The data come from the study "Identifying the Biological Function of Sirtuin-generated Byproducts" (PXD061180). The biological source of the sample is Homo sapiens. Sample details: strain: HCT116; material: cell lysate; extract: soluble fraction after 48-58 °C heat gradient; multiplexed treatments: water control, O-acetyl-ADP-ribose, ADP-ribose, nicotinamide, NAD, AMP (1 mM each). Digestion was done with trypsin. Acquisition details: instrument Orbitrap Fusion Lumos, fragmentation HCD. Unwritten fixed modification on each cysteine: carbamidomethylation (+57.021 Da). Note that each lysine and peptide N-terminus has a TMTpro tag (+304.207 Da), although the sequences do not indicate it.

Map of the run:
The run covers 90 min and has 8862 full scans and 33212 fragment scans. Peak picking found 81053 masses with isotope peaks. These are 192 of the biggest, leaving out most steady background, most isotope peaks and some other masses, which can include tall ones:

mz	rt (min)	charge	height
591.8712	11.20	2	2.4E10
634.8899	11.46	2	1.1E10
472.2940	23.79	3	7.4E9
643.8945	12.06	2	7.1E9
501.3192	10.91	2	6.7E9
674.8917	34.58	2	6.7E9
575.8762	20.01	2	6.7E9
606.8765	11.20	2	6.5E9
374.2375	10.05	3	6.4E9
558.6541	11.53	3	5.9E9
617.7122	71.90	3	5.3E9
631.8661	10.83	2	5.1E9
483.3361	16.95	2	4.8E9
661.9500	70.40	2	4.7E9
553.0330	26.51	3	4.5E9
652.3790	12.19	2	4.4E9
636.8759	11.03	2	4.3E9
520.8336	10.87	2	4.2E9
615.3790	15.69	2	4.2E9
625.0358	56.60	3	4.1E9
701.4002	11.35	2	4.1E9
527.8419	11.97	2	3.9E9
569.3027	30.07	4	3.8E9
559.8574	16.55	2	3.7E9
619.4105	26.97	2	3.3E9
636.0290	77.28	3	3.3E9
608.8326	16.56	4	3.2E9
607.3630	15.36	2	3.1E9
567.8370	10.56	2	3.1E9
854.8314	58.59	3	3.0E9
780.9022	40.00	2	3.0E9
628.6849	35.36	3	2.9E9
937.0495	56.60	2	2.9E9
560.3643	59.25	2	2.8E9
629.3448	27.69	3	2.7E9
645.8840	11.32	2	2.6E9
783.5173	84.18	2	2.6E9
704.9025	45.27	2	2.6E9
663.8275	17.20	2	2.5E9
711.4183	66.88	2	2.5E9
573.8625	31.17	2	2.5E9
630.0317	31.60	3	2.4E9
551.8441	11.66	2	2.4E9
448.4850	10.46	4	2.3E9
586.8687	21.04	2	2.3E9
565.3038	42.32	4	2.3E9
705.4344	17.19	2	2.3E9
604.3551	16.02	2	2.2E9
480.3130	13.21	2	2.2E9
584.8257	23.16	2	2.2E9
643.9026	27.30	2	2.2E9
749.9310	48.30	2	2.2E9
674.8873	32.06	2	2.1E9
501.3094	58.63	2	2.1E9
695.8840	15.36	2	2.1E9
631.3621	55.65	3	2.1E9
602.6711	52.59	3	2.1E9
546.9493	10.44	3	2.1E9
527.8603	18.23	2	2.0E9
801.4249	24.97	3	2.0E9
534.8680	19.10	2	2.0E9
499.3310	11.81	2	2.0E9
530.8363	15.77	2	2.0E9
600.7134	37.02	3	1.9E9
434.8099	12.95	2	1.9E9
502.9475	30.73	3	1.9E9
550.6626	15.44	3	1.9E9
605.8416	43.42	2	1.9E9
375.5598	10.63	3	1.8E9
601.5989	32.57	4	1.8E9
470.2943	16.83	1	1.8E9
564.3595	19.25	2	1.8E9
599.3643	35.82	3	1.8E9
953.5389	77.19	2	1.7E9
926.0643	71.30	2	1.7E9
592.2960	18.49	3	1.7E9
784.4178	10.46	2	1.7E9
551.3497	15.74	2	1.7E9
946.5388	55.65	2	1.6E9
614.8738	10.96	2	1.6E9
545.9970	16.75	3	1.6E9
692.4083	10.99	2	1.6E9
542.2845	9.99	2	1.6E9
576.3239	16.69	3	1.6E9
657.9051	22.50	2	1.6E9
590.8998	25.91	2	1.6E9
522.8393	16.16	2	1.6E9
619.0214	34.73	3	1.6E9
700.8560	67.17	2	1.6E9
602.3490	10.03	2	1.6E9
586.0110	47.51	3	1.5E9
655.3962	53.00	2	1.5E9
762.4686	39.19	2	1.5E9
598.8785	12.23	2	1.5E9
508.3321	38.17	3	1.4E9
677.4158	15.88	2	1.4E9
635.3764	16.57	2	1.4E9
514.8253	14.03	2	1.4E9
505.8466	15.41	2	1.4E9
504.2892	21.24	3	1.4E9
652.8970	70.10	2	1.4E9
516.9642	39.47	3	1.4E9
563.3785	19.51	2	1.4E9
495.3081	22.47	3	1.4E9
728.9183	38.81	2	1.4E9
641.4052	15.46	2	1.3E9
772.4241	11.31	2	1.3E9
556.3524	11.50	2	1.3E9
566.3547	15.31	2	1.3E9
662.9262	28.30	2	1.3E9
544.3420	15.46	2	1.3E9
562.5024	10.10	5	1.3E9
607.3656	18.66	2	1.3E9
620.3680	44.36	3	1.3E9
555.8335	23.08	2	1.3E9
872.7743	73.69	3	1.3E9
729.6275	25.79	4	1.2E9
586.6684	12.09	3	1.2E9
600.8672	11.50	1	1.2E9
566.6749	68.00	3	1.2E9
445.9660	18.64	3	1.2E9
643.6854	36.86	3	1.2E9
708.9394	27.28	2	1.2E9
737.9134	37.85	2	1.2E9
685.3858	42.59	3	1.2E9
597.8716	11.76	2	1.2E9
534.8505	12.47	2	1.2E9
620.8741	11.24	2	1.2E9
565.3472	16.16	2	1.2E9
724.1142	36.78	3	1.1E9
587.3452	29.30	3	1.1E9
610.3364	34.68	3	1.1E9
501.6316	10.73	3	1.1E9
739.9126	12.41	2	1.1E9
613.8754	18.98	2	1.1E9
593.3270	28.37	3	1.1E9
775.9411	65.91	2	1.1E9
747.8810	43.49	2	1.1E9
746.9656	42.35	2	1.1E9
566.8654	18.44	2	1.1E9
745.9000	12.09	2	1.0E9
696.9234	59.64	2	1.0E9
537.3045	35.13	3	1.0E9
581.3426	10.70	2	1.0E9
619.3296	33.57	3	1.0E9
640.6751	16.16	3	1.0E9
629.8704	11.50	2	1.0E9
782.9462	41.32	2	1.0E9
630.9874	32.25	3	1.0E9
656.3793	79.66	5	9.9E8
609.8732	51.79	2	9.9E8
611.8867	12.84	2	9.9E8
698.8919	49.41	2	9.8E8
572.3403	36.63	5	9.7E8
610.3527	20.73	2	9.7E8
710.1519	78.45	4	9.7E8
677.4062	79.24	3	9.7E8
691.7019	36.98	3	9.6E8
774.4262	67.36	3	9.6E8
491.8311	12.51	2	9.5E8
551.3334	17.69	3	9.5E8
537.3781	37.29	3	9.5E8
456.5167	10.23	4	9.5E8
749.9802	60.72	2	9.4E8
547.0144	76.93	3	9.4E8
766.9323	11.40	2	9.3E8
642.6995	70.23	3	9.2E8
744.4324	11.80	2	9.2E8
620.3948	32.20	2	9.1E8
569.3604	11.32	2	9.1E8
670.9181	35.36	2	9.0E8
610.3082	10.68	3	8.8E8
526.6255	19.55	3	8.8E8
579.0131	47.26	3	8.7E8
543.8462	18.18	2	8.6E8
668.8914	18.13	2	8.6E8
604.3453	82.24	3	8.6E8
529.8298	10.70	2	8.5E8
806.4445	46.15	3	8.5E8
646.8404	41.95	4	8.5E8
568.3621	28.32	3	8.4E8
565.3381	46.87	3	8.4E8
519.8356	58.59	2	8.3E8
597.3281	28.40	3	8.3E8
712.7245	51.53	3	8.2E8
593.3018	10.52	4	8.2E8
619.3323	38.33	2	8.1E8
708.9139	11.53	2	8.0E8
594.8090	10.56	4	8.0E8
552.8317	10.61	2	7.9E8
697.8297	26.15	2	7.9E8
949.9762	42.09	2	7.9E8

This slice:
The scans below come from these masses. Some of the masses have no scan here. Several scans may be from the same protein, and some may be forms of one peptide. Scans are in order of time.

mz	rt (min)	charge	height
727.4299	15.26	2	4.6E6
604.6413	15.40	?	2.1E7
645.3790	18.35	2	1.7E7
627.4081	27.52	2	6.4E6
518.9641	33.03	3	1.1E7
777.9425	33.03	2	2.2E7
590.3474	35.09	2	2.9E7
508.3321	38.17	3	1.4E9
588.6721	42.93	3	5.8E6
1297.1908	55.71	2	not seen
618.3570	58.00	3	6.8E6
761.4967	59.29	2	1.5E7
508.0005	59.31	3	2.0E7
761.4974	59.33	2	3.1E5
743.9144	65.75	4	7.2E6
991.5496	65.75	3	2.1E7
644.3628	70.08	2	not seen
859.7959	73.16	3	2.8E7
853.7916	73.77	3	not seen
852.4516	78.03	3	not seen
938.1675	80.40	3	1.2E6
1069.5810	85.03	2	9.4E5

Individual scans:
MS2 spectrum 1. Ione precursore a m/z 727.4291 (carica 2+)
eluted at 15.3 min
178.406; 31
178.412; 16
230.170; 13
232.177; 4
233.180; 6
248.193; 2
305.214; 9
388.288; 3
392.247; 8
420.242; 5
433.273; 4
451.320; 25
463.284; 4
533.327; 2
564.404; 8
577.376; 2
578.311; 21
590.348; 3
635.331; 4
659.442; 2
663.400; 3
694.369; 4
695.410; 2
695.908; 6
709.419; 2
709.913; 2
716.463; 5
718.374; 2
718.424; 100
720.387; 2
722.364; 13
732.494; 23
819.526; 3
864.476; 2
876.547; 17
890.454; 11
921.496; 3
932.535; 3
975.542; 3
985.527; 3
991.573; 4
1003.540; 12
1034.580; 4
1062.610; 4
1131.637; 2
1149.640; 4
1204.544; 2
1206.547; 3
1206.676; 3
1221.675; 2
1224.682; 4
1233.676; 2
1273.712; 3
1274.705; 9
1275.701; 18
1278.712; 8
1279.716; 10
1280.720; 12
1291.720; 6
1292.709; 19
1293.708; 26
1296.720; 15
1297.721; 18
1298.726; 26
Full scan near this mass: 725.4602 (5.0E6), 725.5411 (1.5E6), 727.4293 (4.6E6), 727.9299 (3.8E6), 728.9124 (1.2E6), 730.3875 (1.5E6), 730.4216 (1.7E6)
Peak identities: 305.214 whole tag | 392.247 b1 | 451.320 y1 | 463.284 b2 | 564.404 y2 | 578.311 b3 | 635.331 b4 | 694.369 a5 | 718.424 parent-H2O 2+ | 722.364 b5 | 732.494 y4 | 819.526 y5 | 876.547 y6 | 890.454 b7 | 975.542 a8 | 985.527 b8-H2O | 991.573 y7 | 1003.540 b8 | 1062.610 y8
ID: SADGSPALK
Match probability: 99%
From: Glutathione synthetase (GSS, P48637)

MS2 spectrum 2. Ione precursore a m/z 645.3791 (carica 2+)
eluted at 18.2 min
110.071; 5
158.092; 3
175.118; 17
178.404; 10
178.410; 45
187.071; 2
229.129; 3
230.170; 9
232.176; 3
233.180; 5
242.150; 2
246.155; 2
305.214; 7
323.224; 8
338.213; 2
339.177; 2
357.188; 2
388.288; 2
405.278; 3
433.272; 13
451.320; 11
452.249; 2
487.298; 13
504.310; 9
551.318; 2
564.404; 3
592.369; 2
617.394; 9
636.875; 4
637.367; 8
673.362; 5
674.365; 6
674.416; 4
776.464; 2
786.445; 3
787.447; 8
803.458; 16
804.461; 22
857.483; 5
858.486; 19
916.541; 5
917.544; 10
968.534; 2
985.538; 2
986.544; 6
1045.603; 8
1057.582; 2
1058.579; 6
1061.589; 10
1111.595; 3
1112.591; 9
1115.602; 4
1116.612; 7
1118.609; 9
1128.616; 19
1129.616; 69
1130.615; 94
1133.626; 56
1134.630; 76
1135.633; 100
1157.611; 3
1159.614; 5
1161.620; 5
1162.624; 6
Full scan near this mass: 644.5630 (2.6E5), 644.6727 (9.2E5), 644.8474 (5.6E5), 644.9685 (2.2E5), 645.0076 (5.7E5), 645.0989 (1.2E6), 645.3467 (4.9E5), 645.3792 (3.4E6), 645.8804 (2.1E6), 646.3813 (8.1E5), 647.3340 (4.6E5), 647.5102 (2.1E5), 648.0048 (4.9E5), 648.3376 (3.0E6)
Peak identities: 158.092 y1-NH3 | 175.118 y1 | 229.129 y2-NH3 | 246.155 y2 | 305.214 whole tag | 357.188 y3-NH3 | 405.278 a1 | 433.272 b1 | 487.298 y4 | 504.310 b2 | 617.394 b3 | 673.362 y6 | 674.416 b4 | 786.445 y7 | 803.458 b5 | 857.483 y8 | 916.541 b6
ID: QALGELQAR
Match probability: 90%
From: FAD synthase (FLAD1, Q8NFF5)

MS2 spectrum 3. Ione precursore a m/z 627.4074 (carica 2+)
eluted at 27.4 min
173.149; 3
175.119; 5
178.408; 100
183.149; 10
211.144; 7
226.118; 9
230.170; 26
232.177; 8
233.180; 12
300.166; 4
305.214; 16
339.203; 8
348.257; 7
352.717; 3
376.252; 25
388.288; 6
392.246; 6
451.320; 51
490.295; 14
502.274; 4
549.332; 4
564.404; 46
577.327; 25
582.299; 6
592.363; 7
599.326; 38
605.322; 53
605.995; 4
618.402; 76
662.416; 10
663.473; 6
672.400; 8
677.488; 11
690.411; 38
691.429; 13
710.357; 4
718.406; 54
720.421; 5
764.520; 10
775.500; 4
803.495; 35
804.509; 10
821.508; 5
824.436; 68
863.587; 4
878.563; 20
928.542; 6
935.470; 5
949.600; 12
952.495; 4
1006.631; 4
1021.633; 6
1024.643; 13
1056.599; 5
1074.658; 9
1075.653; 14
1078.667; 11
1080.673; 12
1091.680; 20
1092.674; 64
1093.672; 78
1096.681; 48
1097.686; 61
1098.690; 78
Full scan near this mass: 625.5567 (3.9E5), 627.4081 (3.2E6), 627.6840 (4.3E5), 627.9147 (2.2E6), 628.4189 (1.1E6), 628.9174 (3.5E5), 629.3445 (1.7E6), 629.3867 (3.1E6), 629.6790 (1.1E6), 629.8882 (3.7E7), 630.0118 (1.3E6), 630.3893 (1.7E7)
Peak identities: 305.214 whole tag | 348.257 a1 | 376.252 b1 | 451.320 y1 | 490.295 b3 | 549.332 a4 | 564.404 y2 | 577.327 b4 | 618.402 parent-H2O 2+ | 662.416 a5 | 672.400 b5-H2O | 677.488 y3 | 690.411 b5 | 764.520 y4 | 775.500 a6 | 803.495 b6 | 804.509 y5-NH3 | 878.563 y6
ID: AGGSILK
Match probability: 95%
From: Eukaryotic translation initiation factor 2 subunit 3B (EIF2S3B, Q2VIR3) (or a close relative)

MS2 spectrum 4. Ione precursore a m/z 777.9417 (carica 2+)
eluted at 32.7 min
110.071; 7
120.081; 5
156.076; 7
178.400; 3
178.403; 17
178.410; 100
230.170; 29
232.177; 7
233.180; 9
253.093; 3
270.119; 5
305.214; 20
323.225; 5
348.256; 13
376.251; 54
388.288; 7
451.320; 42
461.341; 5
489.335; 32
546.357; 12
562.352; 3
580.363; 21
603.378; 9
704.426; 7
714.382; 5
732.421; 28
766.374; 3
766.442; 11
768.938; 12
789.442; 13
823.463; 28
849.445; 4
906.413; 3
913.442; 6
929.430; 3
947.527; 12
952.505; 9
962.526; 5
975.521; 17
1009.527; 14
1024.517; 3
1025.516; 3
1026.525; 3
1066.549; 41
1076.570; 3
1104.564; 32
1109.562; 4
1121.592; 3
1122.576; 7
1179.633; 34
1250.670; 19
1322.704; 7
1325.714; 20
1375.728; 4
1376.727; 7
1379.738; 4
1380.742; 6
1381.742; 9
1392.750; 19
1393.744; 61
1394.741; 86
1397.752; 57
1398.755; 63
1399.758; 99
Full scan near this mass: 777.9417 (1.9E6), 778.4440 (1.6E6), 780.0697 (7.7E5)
Peak identities: 305.214 whole tag | 348.256 a1 | 376.251 b1 | 451.320 y1 | 461.341 a2 | 489.335 b2 | 546.357 b3 | 562.352 y2-H2O | 580.363 y2 | 603.378 b4 | 704.426 a5 | 732.421 b5 | 766.442 y3 | 768.938 parent-H2O 2+ | 789.442 b6 | 823.463 y4 | 947.527 a7 | 952.505 y5 | 975.521 b7 | 1009.527 y6 | 1066.549 y7 | 1076.570 a8 | 1104.564 b8 | 1179.633 y8
ID: ALGGEGWEK
Match probability: 99%
From: FAD synthase (FLAD1, Q8NFF5)

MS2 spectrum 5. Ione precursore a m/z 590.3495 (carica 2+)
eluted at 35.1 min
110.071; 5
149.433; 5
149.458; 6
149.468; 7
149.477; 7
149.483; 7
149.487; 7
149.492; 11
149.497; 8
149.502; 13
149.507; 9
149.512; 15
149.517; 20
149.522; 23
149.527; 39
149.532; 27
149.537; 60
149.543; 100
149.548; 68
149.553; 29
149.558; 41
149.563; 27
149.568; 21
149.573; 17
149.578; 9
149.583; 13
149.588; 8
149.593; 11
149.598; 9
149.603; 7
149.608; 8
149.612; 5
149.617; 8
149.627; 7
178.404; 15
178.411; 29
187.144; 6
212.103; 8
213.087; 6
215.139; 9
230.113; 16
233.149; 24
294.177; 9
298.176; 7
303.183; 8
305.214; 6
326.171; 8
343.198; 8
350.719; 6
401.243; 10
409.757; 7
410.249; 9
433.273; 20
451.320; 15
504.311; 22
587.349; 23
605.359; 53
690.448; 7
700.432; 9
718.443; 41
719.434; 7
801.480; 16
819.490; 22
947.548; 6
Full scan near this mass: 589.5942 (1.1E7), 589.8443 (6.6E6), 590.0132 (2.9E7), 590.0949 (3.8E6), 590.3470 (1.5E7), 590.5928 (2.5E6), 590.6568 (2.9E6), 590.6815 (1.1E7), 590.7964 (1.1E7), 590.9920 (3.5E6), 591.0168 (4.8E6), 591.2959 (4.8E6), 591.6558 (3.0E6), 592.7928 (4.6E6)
Peak identities: 215.139 y2-H2O | 233.149 y2 | 305.214 whole tag | 343.198 y3-H2O | 433.273 b1 | 504.311 b2 | 587.349 b3-H2O | 605.359 b3 | 690.448 a4 | 700.432 b4-H2O | 718.443 b4 | 801.480 b5-H2O | 819.490 b5 | 947.548 b6
ID: QATLTQTL
Match probability: 99%
From: Integrin alpha-5 (ITGA5, P08648)

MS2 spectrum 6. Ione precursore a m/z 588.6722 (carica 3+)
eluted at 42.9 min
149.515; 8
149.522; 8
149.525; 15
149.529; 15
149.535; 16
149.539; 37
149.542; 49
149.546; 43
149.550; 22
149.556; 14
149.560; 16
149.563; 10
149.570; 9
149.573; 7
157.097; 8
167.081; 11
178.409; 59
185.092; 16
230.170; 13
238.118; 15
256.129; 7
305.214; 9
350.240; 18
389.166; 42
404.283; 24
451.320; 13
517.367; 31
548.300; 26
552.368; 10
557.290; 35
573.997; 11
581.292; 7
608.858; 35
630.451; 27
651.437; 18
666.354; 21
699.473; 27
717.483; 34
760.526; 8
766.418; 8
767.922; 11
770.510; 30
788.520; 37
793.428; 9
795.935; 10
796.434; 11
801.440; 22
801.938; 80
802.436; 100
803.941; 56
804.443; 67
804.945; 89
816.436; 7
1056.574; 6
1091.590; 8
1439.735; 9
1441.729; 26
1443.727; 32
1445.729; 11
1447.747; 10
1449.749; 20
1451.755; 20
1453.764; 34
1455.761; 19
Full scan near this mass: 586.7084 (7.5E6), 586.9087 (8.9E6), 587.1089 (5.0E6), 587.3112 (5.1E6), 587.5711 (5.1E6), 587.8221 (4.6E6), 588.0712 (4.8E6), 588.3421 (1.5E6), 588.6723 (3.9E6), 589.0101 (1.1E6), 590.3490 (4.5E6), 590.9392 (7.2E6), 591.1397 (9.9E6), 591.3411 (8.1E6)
Peak identities: 305.214 whole tag | 451.320 y1 | 548.300 b2 | 552.368 y2 | 608.858 y8 2+ | 651.437 y3
ID: QDLTTLDVTK with a sodium ion in place of a proton (+21.982 Da) (unlocalised)
Match probability: 30%
Runners-up: none of these - 70%
From: Eukaryotic translation initiation factor 2 subunit 3B (EIF2S3B, Q2VIR3) (or a close relative), if the peptide is right

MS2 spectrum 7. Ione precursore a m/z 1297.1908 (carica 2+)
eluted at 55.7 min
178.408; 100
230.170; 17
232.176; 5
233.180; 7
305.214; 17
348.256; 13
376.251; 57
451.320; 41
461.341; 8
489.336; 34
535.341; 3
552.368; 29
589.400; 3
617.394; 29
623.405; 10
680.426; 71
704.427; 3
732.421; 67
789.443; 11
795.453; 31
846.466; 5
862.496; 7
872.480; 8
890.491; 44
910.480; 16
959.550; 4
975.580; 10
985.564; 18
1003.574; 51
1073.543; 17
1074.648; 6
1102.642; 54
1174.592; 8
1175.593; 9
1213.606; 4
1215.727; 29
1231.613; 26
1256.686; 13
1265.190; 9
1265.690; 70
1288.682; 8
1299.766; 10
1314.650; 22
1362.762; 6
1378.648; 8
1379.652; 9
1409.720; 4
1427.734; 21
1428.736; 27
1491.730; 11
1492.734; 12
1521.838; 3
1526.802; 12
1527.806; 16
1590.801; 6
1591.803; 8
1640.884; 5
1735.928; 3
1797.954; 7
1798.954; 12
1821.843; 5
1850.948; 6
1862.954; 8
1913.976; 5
Peak identities: 305.214 whole tag | 348.256 a1 | 376.251 b1 | 451.320 y1 | 461.341 a2 | 489.336 b2 | 535.341 y2-NH3 | 552.368 y2 | 589.400 a3 | 617.394 b3 | 623.405 y3 | 680.426 y4 | 704.427 a4 | 732.421 b4 | 789.443 b5 | 795.453 y5 | 862.496 a6 | 872.480 b6-H2O | 890.491 b6 | 910.480 y6 | 975.580 a7 | 985.564 b7-H2O | 1003.574 b7 | 1073.543 y7 | 1074.648 a8 | 1102.642 b8 | 1174.592 y8 | 1175.593 y8 iso1 | 1213.606 y9-H2O | 1215.727 b9 | 1231.613 y9 | 1265.190 parent-CH4SO 2+ | 1288.682 parent-NH3 2+ | 1314.650 y10-CH4SO | 1362.762 b10 | 1378.648 y10 | 1379.652 y10 iso1 | 1427.734 y11-CH4SO | 1428.736 y11-CH4SO iso1 | 1491.730 y11 | 1492.734 y11 iso1 | 1526.802 y12-CH4SO | 1527.806 y12-CH4SO iso1 | 1590.801 y12 | 1591.803 y12 iso1 | 1797.954 y15-CH4SO | 1798.954 y15-CH4SO iso1
ID: AIQDGTIVLM(ox)GTYDDGATK
Match probability: 99%
From: Protein FAM3C (FAM3C, Q92520)

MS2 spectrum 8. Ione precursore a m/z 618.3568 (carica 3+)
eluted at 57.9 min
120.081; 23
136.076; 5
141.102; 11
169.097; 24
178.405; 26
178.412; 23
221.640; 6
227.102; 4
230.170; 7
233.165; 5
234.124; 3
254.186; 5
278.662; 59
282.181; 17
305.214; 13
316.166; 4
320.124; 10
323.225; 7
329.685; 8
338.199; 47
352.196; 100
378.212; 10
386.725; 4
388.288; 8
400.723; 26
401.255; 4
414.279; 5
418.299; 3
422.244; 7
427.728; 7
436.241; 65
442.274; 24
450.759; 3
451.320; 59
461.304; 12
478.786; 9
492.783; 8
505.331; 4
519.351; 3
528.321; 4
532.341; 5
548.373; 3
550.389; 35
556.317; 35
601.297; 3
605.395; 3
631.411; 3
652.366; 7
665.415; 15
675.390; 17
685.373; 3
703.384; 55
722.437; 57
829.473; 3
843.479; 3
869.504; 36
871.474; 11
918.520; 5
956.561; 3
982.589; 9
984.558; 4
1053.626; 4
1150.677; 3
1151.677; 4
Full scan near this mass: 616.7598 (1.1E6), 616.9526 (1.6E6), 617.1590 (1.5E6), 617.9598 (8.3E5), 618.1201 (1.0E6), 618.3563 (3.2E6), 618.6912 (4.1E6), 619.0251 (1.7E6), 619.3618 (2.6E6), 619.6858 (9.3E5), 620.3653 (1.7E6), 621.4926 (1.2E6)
Peak identities: 120.081 imm F | 141.102 PA-CO internal | 169.097 PA internal | 221.640 b1 2+ | 278.662 b2 2+ | 282.181 PAL internal | 305.214 whole tag | 316.166 FPA internal | 320.124 FGD internal | 352.196 b3 2+ | 400.723 b4 2+ | 414.279 a1 | 427.728 b5-NH3 2+ | 436.241 b5 2+ | 442.274 b1 | 451.320 y1 | 492.783 b6 2+ | 528.321 a2 | 550.389 y2 | 556.317 b2 | 601.297 PALFGD internal | 665.415 y3 | 675.390 a3 | 685.373 b3-H2O | 703.384 b3 | 722.437 y4 | 843.479 a5 | 869.504 y5 | 871.474 b5 | 956.561 a6 | 982.589 y6 | 984.558 b6 | 1053.626 y7 | 1150.677 y8
ID: HNFPALFGDVK
Match probability: 99%
From: Uridine phosphorylase 1 (UPP1, Q16831)

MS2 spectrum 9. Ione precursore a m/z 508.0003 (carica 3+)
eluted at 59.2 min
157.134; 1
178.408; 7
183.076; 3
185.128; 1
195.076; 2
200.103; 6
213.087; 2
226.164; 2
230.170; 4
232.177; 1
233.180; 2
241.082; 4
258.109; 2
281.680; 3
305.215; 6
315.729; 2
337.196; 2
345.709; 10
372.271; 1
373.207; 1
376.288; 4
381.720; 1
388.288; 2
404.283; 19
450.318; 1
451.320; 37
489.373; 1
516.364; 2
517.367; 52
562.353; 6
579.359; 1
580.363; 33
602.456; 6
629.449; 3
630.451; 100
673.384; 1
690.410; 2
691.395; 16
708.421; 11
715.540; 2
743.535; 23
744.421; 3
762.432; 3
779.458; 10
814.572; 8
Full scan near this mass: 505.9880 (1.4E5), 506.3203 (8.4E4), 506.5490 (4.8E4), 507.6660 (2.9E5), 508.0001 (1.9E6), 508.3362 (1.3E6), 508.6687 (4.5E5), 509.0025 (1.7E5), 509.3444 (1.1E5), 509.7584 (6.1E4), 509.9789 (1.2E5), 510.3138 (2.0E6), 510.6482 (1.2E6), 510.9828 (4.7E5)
Peak identities: 157.134 IA-CO internal | 185.128 IA internal | 200.103 AQ internal | 226.164 y1 2+ | 258.109 QE internal | 281.680 y2-H2O 2+ | 305.215 whole tag | 345.709 y3-H2O 2+ | 376.288 a1 | 381.720 y4-NH3 2+ | 404.283 b1 | 451.320 y1 | 489.373 a2 | 517.367 b2 | 562.353 y2-H2O | 580.363 y2 | 602.456 a3 | 630.451 b3 | 690.410 y3-H2O | 691.395 y3-NH3 | 708.421 y3 | 715.540 a4 | 743.535 b4 | 762.432 y4-NH3 | 779.458 y4 | 814.572 b5
ID: VLLIAQEK
Match probability: 99%
From: Glutathione synthetase (GSS, P48637)

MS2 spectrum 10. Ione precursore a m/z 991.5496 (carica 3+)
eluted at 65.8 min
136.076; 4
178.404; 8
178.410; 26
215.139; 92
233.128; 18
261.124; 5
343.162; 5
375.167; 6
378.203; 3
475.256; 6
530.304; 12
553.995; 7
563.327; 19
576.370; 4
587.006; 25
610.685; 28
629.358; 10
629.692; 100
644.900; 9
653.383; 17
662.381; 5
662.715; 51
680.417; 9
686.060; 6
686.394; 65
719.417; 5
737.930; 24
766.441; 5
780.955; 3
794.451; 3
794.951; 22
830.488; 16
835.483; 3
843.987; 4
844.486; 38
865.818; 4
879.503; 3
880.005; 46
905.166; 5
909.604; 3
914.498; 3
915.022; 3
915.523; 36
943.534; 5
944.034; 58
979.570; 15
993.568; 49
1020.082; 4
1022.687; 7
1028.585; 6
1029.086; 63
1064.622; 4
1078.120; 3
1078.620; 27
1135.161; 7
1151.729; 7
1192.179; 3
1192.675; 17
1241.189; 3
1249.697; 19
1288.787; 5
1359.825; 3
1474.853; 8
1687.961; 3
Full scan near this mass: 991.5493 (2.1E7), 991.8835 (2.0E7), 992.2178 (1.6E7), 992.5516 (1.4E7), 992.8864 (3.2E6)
Peak identities: 136.076 imm Y | 215.139 y2 | 233.128 PY-CO internal | 261.124 PY internal | 343.162 LDN internal | 375.167 NPY internal | 378.203 y3 | 475.256 y4 | 576.370 b5 2+ | 644.900 b6 2+ | 680.417 b7 2+ | 737.930 b8 2+ | 766.441 b9 2+ | 794.951 b10 2+ | 835.483 b11-H2O 2+ | 844.486 b11 2+ | 880.005 b12 2+ | 909.604 b3 | 915.523 b13 2+ | 944.034 b14 2+ | 993.568 b15 2+ | 1020.082 b16-H2O 2+ | 1022.687 b4 | 1029.086 b16 2+ | 1078.620 b17 2+ | 1135.161 b18 2+ | 1151.729 b5 | 1192.675 b19 2+ | 1241.189 b20-NH3 2+ | 1249.697 b20 2+ | 1288.787 b6 | 1359.825 b7 | 1474.853 b8 | 1687.961 b11
ID: TKAIEHADGGVAAGVAVLDNPYPV
Match probability: 99%
From: Glutathione synthetase (GSS, P48637)

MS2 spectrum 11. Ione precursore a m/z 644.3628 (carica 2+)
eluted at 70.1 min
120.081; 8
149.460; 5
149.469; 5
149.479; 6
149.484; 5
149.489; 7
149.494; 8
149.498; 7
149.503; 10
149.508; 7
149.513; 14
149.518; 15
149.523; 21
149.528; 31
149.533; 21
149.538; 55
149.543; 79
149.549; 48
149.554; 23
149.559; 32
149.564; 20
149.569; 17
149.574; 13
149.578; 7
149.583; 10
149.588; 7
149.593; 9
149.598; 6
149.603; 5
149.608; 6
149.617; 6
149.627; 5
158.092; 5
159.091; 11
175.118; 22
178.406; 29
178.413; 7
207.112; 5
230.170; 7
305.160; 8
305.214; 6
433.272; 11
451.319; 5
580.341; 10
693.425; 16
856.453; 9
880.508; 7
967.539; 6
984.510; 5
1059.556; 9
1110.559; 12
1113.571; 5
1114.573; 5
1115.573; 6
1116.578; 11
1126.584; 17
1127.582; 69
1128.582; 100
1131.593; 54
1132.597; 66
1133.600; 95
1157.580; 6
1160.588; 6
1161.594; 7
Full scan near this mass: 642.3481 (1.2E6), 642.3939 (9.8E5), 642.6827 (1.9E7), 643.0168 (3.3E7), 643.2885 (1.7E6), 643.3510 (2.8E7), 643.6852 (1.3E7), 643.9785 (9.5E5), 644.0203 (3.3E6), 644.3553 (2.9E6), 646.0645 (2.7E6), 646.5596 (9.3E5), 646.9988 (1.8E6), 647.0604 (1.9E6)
Peak identities: 120.081 imm F | 158.092 y1-NH3 | 159.091 imm W | 175.118 y1 | 305.160 y2-NH3 | 305.214 whole tag | 433.272 b1 | 580.341 b2 | 693.425 b3
ID: QFLWSFR
Match probability: 90%
From: Cytohesin-1 (CYTH1, Q15438) (or a close relative)

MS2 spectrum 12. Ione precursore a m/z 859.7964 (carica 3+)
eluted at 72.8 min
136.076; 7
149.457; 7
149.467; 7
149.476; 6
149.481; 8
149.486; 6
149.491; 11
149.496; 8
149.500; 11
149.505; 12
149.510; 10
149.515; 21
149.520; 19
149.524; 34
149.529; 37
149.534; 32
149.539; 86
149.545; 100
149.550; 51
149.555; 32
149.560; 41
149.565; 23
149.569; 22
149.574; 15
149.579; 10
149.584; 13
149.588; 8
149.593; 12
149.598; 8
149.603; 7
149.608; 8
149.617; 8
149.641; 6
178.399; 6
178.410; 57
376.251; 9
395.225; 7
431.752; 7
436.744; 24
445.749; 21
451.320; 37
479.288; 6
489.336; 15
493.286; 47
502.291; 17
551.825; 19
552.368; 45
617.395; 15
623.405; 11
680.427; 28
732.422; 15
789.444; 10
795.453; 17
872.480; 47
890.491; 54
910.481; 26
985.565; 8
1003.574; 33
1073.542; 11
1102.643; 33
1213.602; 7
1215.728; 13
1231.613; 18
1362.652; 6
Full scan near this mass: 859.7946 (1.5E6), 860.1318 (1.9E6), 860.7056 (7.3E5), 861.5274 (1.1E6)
Relative to scan 7, this peptide measures about 16.00 Da lighter. The peaks in common include that scan's y1, y2, y3, y4, y5, y6, y7 and y9. Moved by the same mass: that scan's y10 to 1362.652.
Peak identities: 136.076 imm Y | 376.251 b1 | 451.320 y1 | 489.336 b2 | 552.368 y2 | 617.395 b3 | 623.405 y3 | 680.427 y4 | 732.422 b4 | 789.444 b5 | 795.453 y5 | 872.480 b6-H2O | 890.491 b6 | 910.481 y6 | 985.565 b7-H2O | 1003.574 b7 | 1073.542 y7 | 1102.643 b8 | 1213.602 y9-H2O | 1215.728 b9 | 1231.613 y9 | 1362.652 y10
ID: AIQDGTIVLMGTYDDGATK
Match probability: 99%
From: Protein FAM3C (FAM3C, Q92520)

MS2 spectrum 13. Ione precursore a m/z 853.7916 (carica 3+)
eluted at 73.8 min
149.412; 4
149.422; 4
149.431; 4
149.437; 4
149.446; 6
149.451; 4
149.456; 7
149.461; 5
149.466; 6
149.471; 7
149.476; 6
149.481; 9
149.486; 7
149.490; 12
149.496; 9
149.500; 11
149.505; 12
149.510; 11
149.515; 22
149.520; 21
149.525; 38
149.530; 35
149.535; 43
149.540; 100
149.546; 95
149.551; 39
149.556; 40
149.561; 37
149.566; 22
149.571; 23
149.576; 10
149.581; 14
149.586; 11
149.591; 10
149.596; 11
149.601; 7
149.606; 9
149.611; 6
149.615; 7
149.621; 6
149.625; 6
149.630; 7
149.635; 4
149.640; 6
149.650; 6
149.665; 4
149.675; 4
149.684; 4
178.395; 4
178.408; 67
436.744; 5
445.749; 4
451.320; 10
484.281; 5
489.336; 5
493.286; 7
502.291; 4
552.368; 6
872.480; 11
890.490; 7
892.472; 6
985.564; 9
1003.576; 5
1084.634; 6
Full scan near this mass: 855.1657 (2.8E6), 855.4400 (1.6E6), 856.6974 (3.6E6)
Peak identities: no ion series assigned
ID: no peptide assigned

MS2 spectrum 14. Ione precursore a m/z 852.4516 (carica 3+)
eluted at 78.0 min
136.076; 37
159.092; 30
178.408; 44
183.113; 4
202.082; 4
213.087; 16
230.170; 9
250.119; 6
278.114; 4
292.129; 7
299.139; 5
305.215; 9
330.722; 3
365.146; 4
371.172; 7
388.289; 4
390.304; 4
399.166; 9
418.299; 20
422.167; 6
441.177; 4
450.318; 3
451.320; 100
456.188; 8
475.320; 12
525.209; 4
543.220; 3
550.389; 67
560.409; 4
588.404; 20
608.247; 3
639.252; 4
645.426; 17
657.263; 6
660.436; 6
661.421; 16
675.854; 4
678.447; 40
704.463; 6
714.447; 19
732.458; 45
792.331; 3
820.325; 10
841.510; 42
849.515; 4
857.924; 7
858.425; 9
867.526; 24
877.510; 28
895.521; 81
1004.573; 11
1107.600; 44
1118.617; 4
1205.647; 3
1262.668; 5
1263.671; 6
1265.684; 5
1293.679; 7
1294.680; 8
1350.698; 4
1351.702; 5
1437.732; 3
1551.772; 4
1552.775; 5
Peak identities: 136.076 imm Y | 159.092 imm W | 202.082 SN internal | 213.087 PD internal | 250.119 NY-CO internal | 278.114 NY internal | 292.129 YQ internal | 305.215 whole tag | 365.146 SNY internal | 390.304 a1 | 399.166 PDW internal | 418.299 b1 | 422.167 GSNY internal | 441.177 NYY internal | 451.320 y1 | 456.188 PDWG internal | 475.320 b2 | 543.220 PDWGS internal | 550.389 y2 | 560.409 a3 | 588.404 b3 | 645.426 b4 | 657.263 PDWGSN internal | 660.436 y3-H2O | 661.421 y3-NH3 | 678.447 y3 | 704.463 a5 | 714.447 b5-H2O | 732.458 b5 | 841.510 y4 | 867.526 a6 | 877.510 b6-H2O | 895.521 b6 | 1004.573 y5 | 1107.600 b8 | 1118.617 y6 | 1205.647 y7 | 1262.668 y8 | 1263.671 y8 iso1 | 1265.684 a9 | 1293.679 b9 | 1294.680 b9 iso1 | 1350.698 b10 | 1351.702 b10 iso1 | 1437.732 b11 | 1551.772 b12 | 1552.775 b12 iso1
ID: LGLGSYPDWGSNYYQVK
Match probability: 99%
From: FAD synthase (FLAD1, Q8NFF5)

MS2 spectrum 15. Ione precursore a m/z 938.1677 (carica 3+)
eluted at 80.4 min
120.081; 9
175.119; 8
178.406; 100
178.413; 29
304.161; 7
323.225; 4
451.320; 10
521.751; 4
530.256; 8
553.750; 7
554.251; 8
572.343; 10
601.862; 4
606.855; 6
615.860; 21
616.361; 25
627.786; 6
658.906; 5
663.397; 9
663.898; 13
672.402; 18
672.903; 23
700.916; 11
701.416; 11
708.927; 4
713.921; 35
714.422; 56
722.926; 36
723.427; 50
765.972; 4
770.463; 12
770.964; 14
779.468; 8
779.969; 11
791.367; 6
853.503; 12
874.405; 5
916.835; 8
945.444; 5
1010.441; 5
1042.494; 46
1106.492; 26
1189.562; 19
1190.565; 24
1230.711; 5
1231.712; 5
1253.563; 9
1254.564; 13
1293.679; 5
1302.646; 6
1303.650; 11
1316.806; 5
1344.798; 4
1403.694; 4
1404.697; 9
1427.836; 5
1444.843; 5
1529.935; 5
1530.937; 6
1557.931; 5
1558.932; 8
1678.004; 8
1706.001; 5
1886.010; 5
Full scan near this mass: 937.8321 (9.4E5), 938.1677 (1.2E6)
Peak identities: 120.081 imm F | 175.119 y1 | 304.161 y2 | 521.751 y9-CH4SO 2+ | 530.256 y4 | 553.750 y9 2+ | 554.251 y9 2+ iso1 | 572.343 b9 2+ | 606.855 b10-H2O 2+ | 615.860 b10 2+ | 616.361 b10 2+ iso1 | 663.397 b11-H2O 2+ | 663.898 b11-H2O 2+ iso1 | 672.402 b11 2+ | 672.903 b11 2+ iso1 | 713.921 b12-H2O 2+ | 714.422 b12-H2O 2+ iso1 | 722.926 b12 2+ | 723.427 b12 2+ iso1 | 770.463 b13-H2O 2+ | 770.964 b13-H2O 2+ iso1 | 779.468 b13 2+ | 779.969 b13 2+ iso1 | 791.367 y6 | 874.405 y7-CH4SO | 945.444 y8-CH4SO | 1042.494 y9-CH4SO | 1106.492 y9 | 1189.562 y10-CH4SO | 1190.565 y10-CH4SO iso1 | 1230.711 b10 | 1231.712 b10 iso1 | 1253.563 y10 | 1254.564 y10 iso1 | 1302.646 y11-CH4SO | 1303.650 y11-CH4SO iso1 | 1403.694 y12-CH4SO | 1404.697 y12-CH4SO iso1 | 1444.843 b12 | 1529.935 a13 | 1530.937 a13 iso1 | 1557.931 b13 | 1558.932 b13 iso1
ID: GRPIVSASASLTIFPAM(ox)FNPEER as its M+2 isotope
Match probability: 90%
From: Integrin alpha-5 (ITGA5, P08648)

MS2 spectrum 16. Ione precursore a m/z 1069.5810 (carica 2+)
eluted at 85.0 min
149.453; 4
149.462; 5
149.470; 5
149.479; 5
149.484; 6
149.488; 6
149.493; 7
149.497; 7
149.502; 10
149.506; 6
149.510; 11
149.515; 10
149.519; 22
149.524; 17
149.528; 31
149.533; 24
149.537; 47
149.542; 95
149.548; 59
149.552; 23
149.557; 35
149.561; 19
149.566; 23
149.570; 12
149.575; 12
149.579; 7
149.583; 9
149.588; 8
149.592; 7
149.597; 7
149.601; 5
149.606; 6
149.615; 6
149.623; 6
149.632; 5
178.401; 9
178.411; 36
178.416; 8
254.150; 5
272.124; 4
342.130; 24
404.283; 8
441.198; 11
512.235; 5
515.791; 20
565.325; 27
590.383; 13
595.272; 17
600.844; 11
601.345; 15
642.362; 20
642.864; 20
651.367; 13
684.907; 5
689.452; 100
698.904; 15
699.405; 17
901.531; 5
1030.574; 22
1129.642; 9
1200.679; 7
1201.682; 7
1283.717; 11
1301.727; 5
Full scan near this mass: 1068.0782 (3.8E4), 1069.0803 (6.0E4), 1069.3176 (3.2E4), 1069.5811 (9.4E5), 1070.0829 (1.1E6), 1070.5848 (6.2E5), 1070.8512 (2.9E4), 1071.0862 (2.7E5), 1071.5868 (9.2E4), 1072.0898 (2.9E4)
Peak identities: 404.283 b1 | 590.383 b3 | 689.452 b4 | 901.531 b6 | 1030.574 b7 | 1129.642 b8 | 1200.679 b9 | 1201.682 b9 iso1 | 1283.717 b10-H2O | 1301.727 b10
ID: VSVVPDEVATIAAEVTSF
Match probability: 90%
From: FAD synthase (FLAD1, Q8NFF5)

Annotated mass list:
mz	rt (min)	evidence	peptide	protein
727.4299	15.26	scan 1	SADGSPALK	GSS
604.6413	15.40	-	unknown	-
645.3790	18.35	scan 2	QALGELQAR	FLAD1
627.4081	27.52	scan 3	AGGSILK	EIF2S3B (or a close relative)
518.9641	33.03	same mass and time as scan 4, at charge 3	ALGGEGWEK	FLAD1
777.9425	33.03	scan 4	ALGGEGWEK	FLAD1
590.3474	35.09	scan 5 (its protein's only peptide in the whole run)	QATLTQTL	ITGA5 (rests on one peptide)
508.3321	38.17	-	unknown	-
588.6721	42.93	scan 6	QDLTTLDVTK, carrying a sodium ion in place of a proton (+21.982 Da) at an undetermined site (only a guess)	EIF2S3B (or a close relative), if the peptide is right
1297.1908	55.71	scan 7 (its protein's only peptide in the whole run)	AIQDGTIVLM(ox)GTYDDGATK	FAM3C (rests on one peptide)
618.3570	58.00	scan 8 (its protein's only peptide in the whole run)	HNFPALFGDVK	UPP1 (rests on one peptide)
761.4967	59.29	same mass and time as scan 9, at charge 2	VLLIAQEK	GSS
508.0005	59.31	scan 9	VLLIAQEK	GSS
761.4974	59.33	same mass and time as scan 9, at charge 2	VLLIAQEK	GSS
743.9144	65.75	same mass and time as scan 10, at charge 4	TKAIEHADGGVAAGVAVLDNPYPV	GSS
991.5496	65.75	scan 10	TKAIEHADGGVAAGVAVLDNPYPV	GSS
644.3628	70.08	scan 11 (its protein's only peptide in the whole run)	QFLWSFR	CYTH1 (or a close relative) (rests on one peptide)
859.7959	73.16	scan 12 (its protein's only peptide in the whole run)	AIQDGTIVLMGTYDDGATK	FAM3C (rests on one peptide)
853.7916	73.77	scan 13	unknown	-
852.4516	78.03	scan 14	LGLGSYPDWGSNYYQVK	FLAD1
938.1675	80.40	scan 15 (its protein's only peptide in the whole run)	GRPIVSASASLTIFPAM(ox)FNPEER as its M+2 isotope	ITGA5 (rests on one peptide)
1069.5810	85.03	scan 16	VSVVPDEVATIAAEVTSF	FLAD1

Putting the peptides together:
- Scans 1, 9 and 10: 3 peptides of Glutathione synthetase (GSS, P48637). These scans cover residues 133-141, 206-213 and 451-474 of its 474 residues.
- Scans 2, 4, 14 and 16: 4 peptides of FAD synthase (FLAD1, Q8NFF5). These scans cover residues 149-166, 211-219, 308-324 and 469-477 of its 587 residues.
- Scans 5 and 15: 2 peptides of Integrin alpha-5 (ITGA5, P08648). These scans cover residues 489-511 and 567-574 of its 1049 residues.